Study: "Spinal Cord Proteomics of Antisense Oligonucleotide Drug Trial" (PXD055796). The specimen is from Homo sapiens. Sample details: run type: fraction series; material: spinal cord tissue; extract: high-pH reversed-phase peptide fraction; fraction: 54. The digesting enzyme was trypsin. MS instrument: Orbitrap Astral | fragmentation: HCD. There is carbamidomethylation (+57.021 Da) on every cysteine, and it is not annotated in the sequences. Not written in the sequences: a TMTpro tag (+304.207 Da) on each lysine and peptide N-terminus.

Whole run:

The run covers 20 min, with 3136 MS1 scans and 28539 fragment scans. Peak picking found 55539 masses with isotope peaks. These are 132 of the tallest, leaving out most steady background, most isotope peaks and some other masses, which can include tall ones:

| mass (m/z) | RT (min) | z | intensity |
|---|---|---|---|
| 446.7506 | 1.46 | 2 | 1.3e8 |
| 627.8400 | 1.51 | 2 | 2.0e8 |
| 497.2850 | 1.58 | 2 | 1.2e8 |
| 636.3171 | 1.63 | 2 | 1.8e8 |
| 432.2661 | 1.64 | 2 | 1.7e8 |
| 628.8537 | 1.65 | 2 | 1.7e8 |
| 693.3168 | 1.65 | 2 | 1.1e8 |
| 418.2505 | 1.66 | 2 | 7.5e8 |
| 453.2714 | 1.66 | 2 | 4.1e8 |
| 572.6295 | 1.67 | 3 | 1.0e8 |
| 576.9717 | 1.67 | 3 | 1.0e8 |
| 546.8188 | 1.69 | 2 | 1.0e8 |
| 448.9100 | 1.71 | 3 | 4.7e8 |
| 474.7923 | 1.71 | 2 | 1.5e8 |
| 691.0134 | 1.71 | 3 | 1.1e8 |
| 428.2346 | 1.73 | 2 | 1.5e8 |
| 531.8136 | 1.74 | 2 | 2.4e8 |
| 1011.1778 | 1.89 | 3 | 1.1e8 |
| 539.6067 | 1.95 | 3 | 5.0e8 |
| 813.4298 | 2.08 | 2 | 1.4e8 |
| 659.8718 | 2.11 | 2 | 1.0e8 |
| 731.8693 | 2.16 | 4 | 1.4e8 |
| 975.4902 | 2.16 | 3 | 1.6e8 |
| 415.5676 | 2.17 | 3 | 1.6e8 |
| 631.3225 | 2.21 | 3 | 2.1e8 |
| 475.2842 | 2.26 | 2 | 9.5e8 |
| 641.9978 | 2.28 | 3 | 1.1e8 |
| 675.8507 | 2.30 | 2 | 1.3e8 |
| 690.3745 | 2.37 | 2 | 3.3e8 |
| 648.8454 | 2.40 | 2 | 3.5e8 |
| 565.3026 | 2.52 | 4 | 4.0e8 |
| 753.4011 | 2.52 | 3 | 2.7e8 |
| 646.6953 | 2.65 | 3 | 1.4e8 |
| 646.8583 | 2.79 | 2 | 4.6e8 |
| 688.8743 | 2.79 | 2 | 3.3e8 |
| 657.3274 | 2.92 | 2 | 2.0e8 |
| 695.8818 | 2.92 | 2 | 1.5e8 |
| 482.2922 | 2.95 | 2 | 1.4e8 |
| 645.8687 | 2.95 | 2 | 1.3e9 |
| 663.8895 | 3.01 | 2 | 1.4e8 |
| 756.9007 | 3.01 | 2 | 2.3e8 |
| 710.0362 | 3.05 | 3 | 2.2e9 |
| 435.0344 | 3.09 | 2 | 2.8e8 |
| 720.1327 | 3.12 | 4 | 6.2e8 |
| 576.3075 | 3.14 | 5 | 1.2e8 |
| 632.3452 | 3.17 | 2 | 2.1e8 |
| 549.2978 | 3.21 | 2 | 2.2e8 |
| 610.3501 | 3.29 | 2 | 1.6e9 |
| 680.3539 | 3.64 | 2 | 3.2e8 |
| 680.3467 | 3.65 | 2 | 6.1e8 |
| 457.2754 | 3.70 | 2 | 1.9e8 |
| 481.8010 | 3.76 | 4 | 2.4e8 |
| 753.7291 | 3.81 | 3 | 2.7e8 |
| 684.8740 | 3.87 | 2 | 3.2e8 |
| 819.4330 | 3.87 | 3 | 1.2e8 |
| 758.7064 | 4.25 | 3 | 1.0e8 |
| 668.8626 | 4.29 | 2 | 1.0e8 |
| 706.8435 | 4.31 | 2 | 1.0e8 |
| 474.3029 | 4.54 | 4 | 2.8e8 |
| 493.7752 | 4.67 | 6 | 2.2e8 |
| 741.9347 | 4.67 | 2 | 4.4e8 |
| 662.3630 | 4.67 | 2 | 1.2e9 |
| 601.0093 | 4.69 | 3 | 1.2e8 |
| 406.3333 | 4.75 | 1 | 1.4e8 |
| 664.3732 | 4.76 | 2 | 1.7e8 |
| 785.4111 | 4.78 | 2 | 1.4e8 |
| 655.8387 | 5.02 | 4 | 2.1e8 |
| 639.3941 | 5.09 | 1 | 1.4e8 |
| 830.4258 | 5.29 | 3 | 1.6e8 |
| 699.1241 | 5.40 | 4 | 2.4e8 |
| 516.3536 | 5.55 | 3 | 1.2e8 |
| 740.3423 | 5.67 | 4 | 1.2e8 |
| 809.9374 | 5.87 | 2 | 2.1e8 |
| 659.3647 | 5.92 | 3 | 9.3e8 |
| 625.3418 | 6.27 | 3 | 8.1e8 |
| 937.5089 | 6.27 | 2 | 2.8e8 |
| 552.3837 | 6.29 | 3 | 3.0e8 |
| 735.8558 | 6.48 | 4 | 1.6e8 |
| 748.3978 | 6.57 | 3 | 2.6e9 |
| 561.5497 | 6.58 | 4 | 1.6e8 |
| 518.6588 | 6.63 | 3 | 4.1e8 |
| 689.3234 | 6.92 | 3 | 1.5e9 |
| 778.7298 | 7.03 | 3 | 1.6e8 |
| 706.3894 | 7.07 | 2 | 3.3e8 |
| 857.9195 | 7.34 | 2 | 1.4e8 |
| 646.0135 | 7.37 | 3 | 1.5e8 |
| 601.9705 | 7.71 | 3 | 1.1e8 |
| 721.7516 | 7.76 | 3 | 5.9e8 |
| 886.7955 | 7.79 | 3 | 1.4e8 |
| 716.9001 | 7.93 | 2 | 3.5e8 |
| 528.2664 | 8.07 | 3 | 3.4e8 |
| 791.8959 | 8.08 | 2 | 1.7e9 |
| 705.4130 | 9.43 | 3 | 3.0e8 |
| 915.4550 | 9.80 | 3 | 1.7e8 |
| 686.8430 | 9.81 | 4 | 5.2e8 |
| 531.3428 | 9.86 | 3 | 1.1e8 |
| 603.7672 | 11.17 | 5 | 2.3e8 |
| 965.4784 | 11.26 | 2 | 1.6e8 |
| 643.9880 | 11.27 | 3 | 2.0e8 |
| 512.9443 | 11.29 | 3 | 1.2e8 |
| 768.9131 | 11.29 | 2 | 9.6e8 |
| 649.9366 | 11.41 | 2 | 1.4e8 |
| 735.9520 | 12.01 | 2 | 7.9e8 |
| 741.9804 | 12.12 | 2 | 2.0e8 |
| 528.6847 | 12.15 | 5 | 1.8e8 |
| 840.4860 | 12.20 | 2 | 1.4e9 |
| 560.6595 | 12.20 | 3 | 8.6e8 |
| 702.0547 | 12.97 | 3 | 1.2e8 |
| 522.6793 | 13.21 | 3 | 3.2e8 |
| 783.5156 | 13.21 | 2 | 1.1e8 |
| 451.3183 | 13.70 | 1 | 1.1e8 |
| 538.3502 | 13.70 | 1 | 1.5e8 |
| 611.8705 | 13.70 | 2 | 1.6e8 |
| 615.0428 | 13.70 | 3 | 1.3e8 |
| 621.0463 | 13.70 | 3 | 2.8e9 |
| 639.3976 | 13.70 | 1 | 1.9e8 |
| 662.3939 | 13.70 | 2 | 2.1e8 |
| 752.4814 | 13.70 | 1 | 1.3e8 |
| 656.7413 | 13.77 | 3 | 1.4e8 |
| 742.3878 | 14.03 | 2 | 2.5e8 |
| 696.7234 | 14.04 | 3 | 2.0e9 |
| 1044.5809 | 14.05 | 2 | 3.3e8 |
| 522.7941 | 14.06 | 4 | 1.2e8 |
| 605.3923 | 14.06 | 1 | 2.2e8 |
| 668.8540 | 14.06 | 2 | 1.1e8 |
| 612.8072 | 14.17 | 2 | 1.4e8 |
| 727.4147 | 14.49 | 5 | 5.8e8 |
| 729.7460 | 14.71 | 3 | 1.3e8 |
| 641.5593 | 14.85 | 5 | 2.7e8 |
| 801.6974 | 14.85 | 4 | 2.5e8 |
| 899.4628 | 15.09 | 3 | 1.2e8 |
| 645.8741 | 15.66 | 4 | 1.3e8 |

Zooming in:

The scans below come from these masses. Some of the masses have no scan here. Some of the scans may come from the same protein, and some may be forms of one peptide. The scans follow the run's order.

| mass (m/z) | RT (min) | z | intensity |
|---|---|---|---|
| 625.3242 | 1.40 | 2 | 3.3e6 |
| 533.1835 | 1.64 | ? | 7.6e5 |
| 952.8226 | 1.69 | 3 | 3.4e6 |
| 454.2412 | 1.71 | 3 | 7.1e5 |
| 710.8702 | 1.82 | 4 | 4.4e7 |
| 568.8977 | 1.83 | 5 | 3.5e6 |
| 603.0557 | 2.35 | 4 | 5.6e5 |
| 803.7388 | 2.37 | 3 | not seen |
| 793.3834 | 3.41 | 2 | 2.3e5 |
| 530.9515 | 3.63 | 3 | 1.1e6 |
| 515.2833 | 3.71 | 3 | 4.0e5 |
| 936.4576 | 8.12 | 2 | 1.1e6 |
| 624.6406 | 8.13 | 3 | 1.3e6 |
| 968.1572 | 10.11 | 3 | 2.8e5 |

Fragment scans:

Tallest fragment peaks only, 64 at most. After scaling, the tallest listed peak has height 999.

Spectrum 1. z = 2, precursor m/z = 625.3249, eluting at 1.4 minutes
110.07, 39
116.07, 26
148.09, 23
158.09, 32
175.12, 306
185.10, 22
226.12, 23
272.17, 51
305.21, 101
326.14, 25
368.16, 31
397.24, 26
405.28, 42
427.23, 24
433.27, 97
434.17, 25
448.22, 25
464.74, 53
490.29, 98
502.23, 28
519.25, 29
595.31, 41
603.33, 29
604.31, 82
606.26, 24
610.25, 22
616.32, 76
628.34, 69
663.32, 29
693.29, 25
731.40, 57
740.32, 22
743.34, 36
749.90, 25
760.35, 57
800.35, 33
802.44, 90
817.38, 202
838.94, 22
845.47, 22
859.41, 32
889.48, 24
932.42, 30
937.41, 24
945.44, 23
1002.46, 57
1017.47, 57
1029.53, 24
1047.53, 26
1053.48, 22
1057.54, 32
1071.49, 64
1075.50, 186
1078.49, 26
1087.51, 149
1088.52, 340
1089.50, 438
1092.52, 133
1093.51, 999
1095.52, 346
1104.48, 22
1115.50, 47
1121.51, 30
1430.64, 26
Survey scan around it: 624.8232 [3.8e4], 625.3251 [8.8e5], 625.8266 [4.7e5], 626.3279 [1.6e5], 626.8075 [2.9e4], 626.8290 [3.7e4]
Interpreted peaks: 175.12 [y1], 448.22 [y4], 519.25 [y5], 760.35 [y8], 817.38 [y9], 433.27 [b1], 490.29 [b2], 731.40 [b5], 802.44 [b6], 889.48 [b7], 158.09 [y1-17], 502.23 [y5-17], 743.34 [y8-17], 800.35 [y9-17], 1057.54 [b9-18], 405.28 [a1], 616.32 [precursor-18^2], 305.21 [intact tag]
Ranked matches:
  QGPSGASGER	confident

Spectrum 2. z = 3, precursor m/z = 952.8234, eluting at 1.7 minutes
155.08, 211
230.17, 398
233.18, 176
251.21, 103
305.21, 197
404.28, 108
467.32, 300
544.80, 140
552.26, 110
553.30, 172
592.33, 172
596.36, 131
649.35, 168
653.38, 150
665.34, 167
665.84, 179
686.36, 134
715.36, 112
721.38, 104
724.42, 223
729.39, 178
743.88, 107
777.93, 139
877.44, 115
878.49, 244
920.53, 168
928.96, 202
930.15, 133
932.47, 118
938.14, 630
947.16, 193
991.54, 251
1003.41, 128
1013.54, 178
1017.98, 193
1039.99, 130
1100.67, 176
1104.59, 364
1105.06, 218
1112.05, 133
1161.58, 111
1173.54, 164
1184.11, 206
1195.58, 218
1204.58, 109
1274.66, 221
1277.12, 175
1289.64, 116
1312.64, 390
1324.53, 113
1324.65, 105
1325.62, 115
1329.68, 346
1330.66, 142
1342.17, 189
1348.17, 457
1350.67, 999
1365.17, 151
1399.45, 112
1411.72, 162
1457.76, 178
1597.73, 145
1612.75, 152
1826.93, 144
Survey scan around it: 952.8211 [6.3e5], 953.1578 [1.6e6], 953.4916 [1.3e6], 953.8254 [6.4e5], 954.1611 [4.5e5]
Interpreted peaks: no ion series assigned
Ranked matches: unidentified

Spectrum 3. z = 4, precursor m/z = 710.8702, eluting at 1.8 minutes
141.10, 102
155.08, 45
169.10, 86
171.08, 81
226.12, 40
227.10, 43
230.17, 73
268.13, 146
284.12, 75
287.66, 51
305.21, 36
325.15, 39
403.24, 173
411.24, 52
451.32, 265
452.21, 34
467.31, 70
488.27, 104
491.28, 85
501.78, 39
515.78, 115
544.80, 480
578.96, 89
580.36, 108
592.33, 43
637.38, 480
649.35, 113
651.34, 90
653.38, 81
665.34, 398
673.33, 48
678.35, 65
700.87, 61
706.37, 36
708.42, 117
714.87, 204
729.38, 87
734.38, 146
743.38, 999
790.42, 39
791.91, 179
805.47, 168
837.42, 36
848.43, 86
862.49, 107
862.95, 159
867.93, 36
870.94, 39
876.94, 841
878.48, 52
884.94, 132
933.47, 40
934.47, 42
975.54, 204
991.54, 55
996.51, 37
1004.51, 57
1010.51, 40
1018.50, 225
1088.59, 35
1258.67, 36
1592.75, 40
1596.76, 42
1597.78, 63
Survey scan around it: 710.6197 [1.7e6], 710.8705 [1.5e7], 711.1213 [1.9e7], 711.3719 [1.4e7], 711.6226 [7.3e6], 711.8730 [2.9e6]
Interpreted peaks: 451.32 [y1], 580.36 [y2], 637.38 [y3], 708.42 [y4], 805.47 [y5], 403.24 [y5^2], 862.49 [y6], 975.54 [y7], 488.27 [y7^2], 1088.59 [y8], 544.80 [y8^2], 1258.67 [y10], 678.35 [y11^2], 491.28 [b2], 592.33 [b3], 649.35 [b4], 515.78 [b8^2], 665.34 [b11^2], 714.87 [b12^2], 743.38 [b13^2], 791.91 [b14^2], 848.43 [b15^2], 876.94 [b16^2], 933.47 [b17^2], 1018.50 [b19^2], 734.38 [b13-18^2], 867.93 [b16-18^2], 706.37 [precursor-18^4], 141.10 [internal PA-28], 155.08 [internal GP], 169.10 [internal PA], 171.08 [internal P[Oxidation]G], 226.12 [internal GPA], 227.10 [internal P[Oxidation]P[Oxidation]], 268.13 [internal GPP[Oxidation]], 284.12 [internal P[Oxidation]GP[Oxidation]], 325.15 [internal GPP[Oxidation]G], 452.21 [internal P[Oxidation]P[Oxidation]GPA], 305.21 [intact tag]
Ranked matches:
  GETGPAGRP[Oxidation]GEVGPP[Oxidation]GP[Oxidation]P[Oxidation]GPAGEK	leaning

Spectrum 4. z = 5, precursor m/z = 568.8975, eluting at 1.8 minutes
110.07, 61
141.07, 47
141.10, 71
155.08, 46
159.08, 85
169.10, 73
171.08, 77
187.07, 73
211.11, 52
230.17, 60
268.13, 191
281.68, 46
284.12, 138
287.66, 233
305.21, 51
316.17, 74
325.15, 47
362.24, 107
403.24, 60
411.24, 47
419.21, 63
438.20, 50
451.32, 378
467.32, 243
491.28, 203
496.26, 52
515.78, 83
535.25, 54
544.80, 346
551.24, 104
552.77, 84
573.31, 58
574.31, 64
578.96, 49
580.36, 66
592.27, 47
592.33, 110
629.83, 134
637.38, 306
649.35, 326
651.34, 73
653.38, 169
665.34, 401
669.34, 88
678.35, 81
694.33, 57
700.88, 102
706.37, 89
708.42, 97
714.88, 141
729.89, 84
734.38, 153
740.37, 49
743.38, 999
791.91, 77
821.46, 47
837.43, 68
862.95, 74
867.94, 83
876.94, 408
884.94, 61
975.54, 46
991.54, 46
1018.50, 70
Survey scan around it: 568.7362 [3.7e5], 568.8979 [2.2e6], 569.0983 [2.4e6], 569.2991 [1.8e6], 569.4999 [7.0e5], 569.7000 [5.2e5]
Interpreted peaks: 451.32 [y1], 580.36 [y2], 637.38 [y3], 708.42 [y4], 403.24 [y5^2], 975.54 [y7], 544.80 [y8^2], 573.31 [y9^2], 629.83 [y10^2], 678.35 [y11^2], 362.24 [b1], 491.28 [b2], 592.33 [b3], 649.35 [b4], 515.78 [b8^2], 665.34 [b11^2], 714.88 [b12^2], 743.38 [b13^2], 791.91 [b14^2], 876.94 [b16^2], 1018.50 [b19^2], 281.68 [y2-18^2], 574.31 [b3-18], 706.37 [b12-17^2], 734.38 [b13-18^2], 867.94 [b16-18^2], 141.07 [internal TG-18], 141.10 [internal PA-28], 155.08 [internal GP], 159.08 [internal TG], 169.10 [internal PA], 171.08 [internal P[Oxidation]G], 187.07 [internal GE], 211.11 [internal PP[Oxidation]], 268.13 [internal GPP[Oxidation]], 284.12 [internal P[Oxidation]GP[Oxidation]], 325.15 [internal GPP[Oxidation]G], 551.24 [internal PP[Oxidation]GP[Oxidation]P[Oxidation]G], 305.21 [intact tag]
Ranked matches:
  GETGPAGRP[Oxidation]GEVGPP[Oxidation]GP[Oxidation]P[Oxidation]GPAGEK	tentative
  GETGPAGRP[Oxidation]GEVGPP[Oxidation]GPP[Oxidation]GP[Oxidation]AGEK	doubtful

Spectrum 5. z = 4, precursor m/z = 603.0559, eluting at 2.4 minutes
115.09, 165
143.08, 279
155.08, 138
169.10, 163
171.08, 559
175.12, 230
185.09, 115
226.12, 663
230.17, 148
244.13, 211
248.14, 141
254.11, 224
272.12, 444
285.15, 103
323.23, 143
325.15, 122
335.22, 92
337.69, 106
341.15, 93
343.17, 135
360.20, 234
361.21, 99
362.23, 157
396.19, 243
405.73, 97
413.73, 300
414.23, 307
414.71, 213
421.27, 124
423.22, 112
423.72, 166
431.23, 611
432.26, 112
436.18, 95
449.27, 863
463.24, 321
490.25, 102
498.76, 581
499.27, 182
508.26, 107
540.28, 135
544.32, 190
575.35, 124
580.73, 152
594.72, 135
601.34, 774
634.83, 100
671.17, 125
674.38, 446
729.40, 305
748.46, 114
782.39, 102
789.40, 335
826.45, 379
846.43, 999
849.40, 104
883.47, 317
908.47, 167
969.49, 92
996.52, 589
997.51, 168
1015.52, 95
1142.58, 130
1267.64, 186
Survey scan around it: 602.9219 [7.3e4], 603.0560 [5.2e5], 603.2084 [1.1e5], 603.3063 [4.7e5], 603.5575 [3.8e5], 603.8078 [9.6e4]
Interpreted peaks: 175.12 [y1], 360.20 [y3], 431.23 [y4], 544.32 [y5], 601.34 [y6], 729.40 [y7], 826.45 [y8], 413.73 [y8^2], 883.47 [y9], 996.52 [y10], 498.76 [y10^2], 1267.64 [y13], 782.39 [y17^2], 362.23 [b1], 449.27 [b2], 674.38 [b5], 789.40 [b6], 846.43 [b7], 1142.58 [b11], 343.17 [y3-17], 490.25 [y10-17^2], 540.28 [y11-18^2], 421.27 [a2], 143.08 [internal P[Oxidation]G-28], 155.08 [internal PG], 169.10 [internal PA], 171.08 [internal P[Oxidation]G], 185.09 [internal SP], 226.12 [internal PQ], 254.11 [internal P[Oxidation]GT-18], 272.12 [internal P[Oxidation]GT], 341.15 [internal PGAD], 396.19 [internal P[Oxidation]GPQ]
Ranked matches:
  GSPGADGPAGAP[Oxidation]GTP[Oxidation]GPQGIAGQR	leaning

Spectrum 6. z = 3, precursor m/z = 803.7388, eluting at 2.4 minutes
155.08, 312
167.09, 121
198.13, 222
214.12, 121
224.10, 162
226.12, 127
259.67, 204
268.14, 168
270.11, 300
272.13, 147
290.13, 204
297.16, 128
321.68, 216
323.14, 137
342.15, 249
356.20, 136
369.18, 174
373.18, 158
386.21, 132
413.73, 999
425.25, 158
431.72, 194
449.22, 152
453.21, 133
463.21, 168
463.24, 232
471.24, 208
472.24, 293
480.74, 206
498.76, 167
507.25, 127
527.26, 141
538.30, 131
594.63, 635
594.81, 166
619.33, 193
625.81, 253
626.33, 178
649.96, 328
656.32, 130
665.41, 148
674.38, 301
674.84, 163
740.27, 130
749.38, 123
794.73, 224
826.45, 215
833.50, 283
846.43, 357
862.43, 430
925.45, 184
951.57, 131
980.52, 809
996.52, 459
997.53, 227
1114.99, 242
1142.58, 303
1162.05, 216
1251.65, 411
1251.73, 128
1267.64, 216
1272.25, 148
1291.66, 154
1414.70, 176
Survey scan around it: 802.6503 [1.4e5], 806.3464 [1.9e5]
Interpreted peaks: 826.45 [y8], 413.73 [y8^2], 996.52 [y10], 498.76 [y10^2], 1267.64 [y13], 674.38 [b5], 846.43 [b7], 1142.58 [b11], 625.81 [y13-17^2], 226.12 [internal PGA], 270.11 [internal DGP], 369.18 [internal TP[Oxidation]GP], 453.21 [internal P[Oxidation]GPQG]
Ranked matches:
  GSPGADGPAGAP[Oxidation]GTP[Oxidation]GPQGIAGQR	doubtful
  GSP[Oxidation]GADGPAGAPGTP[Oxidation]GPQGIAGQR	doubtful

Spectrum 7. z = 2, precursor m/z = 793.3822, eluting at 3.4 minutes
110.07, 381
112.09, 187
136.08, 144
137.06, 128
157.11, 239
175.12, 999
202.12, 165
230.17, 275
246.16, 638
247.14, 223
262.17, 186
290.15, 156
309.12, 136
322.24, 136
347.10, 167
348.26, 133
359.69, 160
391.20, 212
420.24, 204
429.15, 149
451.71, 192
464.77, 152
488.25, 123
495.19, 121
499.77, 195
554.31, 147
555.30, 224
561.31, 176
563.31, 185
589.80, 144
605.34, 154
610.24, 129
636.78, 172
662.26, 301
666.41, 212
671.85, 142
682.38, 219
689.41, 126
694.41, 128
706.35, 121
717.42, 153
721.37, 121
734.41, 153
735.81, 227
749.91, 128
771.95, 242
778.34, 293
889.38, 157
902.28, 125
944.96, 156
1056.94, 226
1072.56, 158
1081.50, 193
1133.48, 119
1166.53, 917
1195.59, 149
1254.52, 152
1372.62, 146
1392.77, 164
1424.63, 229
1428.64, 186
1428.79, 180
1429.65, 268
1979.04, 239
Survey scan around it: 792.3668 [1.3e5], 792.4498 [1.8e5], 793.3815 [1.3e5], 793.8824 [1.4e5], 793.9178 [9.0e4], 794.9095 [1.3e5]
Interpreted peaks: 175.12 [y1], 290.15 [y2], 391.20 [y3], 1166.53 [y10], 420.24 [b1], 1195.59 [b8], 157.11 [y1-18], 662.26 [y6-17], 889.38 [y8-17], 555.30 [a2], 488.25 [internal YPNI], 112.09 [Imm-R-17], 136.08 [Imm-Y]
Ranked matches:
  DYPNICAGTDR	fairly confident

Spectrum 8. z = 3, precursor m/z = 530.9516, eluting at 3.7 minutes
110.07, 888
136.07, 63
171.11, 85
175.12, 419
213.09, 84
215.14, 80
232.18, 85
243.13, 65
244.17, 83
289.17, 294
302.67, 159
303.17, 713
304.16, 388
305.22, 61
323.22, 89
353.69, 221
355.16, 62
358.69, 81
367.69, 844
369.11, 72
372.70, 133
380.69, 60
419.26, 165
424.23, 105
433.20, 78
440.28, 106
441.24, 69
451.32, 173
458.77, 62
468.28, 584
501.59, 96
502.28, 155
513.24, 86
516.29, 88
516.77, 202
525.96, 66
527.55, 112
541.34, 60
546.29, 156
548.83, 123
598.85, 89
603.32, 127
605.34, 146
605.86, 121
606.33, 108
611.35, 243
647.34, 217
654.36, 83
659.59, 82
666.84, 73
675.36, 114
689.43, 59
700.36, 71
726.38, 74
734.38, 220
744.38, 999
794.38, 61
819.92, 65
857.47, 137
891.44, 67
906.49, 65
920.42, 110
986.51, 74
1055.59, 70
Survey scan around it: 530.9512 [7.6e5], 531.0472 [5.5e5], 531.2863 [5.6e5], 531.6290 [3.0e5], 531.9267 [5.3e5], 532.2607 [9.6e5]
Interpreted peaks: 175.12 [y1], 304.16 [y2], 433.20 [y3], 546.29 [y4], 647.34 [y5], 744.38 [y6], 372.70 [y6^2], 857.47 [y7], 986.51 [y8], 468.28 [b1], 605.34 [b2], 303.17 [b2^2], 734.38 [b3], 367.69 [b3^2], 424.23 [b4^2], 726.38 [y6-18], 358.69 [b3-18^2], 440.28 [a1], 215.14 [internal TL], 243.13 [internal EL], 110.07 [Imm-H], 136.07 [Imm-Y]
Ranked matches:
  YHELPTLEER	confident

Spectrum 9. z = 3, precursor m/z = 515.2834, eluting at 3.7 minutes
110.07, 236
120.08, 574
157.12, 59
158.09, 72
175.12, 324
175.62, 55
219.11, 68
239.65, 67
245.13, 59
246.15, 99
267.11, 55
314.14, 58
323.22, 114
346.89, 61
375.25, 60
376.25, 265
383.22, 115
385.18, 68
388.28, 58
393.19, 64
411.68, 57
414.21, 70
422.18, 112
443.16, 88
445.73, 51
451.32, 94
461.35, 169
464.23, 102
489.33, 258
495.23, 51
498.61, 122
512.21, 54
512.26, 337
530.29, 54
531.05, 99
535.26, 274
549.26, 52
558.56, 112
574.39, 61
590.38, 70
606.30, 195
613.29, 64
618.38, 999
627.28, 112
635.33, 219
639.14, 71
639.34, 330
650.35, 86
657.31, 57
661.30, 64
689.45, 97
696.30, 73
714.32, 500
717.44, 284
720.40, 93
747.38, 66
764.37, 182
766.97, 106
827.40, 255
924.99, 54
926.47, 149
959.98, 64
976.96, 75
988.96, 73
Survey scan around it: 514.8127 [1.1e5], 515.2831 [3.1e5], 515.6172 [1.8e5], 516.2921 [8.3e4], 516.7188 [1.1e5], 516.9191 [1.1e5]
Interpreted peaks: 175.12 [y1], 246.15 [y2], 383.22 [y3], 512.26 [y4], 627.28 [y5], 314.14 [y5^2], 714.32 [y6], 827.40 [y7], 414.21 [y7^2], 926.47 [y8], 376.25 [b1], 489.33 [b2], 618.38 [b3], 717.44 [b4], 158.09 [y1-17], 495.23 [y4-17], 696.30 [y6-18], 461.35 [a2], 590.38 [a3], 689.45 [a4], 267.11 [internal EH], 110.07 [Imm-H]
Ranked matches:
  AIEVLSDEHAR	confident

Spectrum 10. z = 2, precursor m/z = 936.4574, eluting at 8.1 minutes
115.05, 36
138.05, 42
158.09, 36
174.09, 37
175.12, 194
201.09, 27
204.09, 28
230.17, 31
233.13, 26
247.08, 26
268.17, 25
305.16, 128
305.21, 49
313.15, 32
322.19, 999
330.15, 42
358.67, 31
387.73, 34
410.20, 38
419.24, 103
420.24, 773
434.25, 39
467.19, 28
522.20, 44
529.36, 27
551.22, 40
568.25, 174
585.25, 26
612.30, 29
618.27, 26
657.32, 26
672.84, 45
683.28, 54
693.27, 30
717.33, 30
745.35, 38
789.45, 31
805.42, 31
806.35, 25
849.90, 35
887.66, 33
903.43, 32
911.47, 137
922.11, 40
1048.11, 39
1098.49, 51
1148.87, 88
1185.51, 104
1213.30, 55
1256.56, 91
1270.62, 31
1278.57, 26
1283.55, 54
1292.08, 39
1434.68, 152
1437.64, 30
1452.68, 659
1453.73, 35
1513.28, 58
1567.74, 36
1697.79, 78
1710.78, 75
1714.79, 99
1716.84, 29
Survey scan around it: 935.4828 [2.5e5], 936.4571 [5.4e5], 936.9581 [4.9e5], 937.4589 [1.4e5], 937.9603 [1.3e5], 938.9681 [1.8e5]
Interpreted peaks: 175.12 [y1], 322.19 [y2], 568.25 [y4], 683.28 [y5], 1098.49 [y9], 1185.51 [y10], 1256.56 [y11], 1452.68 [y13], 420.24 [b1], 1697.79 [b13], 158.09 [y1-17], 305.16 [y2-17], 551.22 [y4-17], 1434.68 [y13-18], 305.21 [intact tag]
Ranked matches:
  DPVASTSNLDMDFR	confident

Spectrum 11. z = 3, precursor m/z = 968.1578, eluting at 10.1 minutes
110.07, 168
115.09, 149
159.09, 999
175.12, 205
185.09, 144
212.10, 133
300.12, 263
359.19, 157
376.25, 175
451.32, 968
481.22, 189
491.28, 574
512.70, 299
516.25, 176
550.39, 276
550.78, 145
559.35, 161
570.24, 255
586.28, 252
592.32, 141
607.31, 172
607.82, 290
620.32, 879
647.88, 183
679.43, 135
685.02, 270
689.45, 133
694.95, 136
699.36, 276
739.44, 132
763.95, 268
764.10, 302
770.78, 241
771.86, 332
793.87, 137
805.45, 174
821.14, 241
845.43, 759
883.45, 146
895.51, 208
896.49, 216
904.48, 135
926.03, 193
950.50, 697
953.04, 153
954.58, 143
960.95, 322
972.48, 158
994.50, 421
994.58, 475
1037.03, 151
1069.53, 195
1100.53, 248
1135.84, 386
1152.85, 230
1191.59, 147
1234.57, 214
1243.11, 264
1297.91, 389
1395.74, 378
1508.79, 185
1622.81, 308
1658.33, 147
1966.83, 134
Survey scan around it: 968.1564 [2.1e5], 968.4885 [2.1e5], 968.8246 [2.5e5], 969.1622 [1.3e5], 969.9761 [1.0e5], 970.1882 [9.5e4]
Interpreted peaks: 451.32 [y1], 550.39 [y2], 679.43 [y3], 895.51 [y5], 994.58 [y6], 1508.79 [y11], 376.25 [b1], 491.28 [b2], 620.32 [b3], 845.43 [b5], 699.36 [b4-18], 1100.53 [b7-18], 592.32 [a3], 300.12 [internal PSD], 159.09 [Imm-W]
Ranked matches:
  ADEPQWSLYPSDSQVSEEVK	confident

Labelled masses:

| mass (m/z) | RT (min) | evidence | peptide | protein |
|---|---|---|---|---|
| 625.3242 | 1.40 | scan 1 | QGPSGASGER | COL1A1 |
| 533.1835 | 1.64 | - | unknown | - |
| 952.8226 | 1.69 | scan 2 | unknown | - |
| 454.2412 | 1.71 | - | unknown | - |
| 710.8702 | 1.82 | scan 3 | GETGPAGRP[Oxidation]GEVGPP[Oxidation]GP[Oxidation]P[Oxidation]GPAGEK (uncertain) | COL1A1, if the peptide is right |
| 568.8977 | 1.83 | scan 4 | GETGPAGRP[Oxidation]GEVGPP[Oxidation]GP[Oxidation]P[Oxidation]GPAGEK (only a guess) | COL1A1, if the peptide is right |
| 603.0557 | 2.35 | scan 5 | GSPGADGPAGAP[Oxidation]GTP[Oxidation]GPQGIAGQR (uncertain) | COL1A1, if the peptide is right |
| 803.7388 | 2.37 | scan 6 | GSPGADGPAGAP[Oxidation]GTP[Oxidation]GPQGIAGQR (only a guess) | COL1A1, if the peptide is right |
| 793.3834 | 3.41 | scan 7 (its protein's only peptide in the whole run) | DYPNICAGTDR | UPP1 (rests on one peptide) |
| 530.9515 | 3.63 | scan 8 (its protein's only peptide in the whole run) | YHELPTLEER | NECTIN2 (rests on one peptide) |
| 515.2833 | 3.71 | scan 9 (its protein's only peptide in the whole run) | AIEVLSDEHAR | XAB2 (rests on one peptide) |
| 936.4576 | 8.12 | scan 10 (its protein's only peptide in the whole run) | DPVASTSNLDMDFR | PLTP (rests on one peptide) |
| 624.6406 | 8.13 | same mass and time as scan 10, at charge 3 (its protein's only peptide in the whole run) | DPVASTSNLDMDFR | PLTP (rests on one peptide) |
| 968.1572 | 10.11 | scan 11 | ADEPQWSLYPSDSQVSEEVK | CHGB |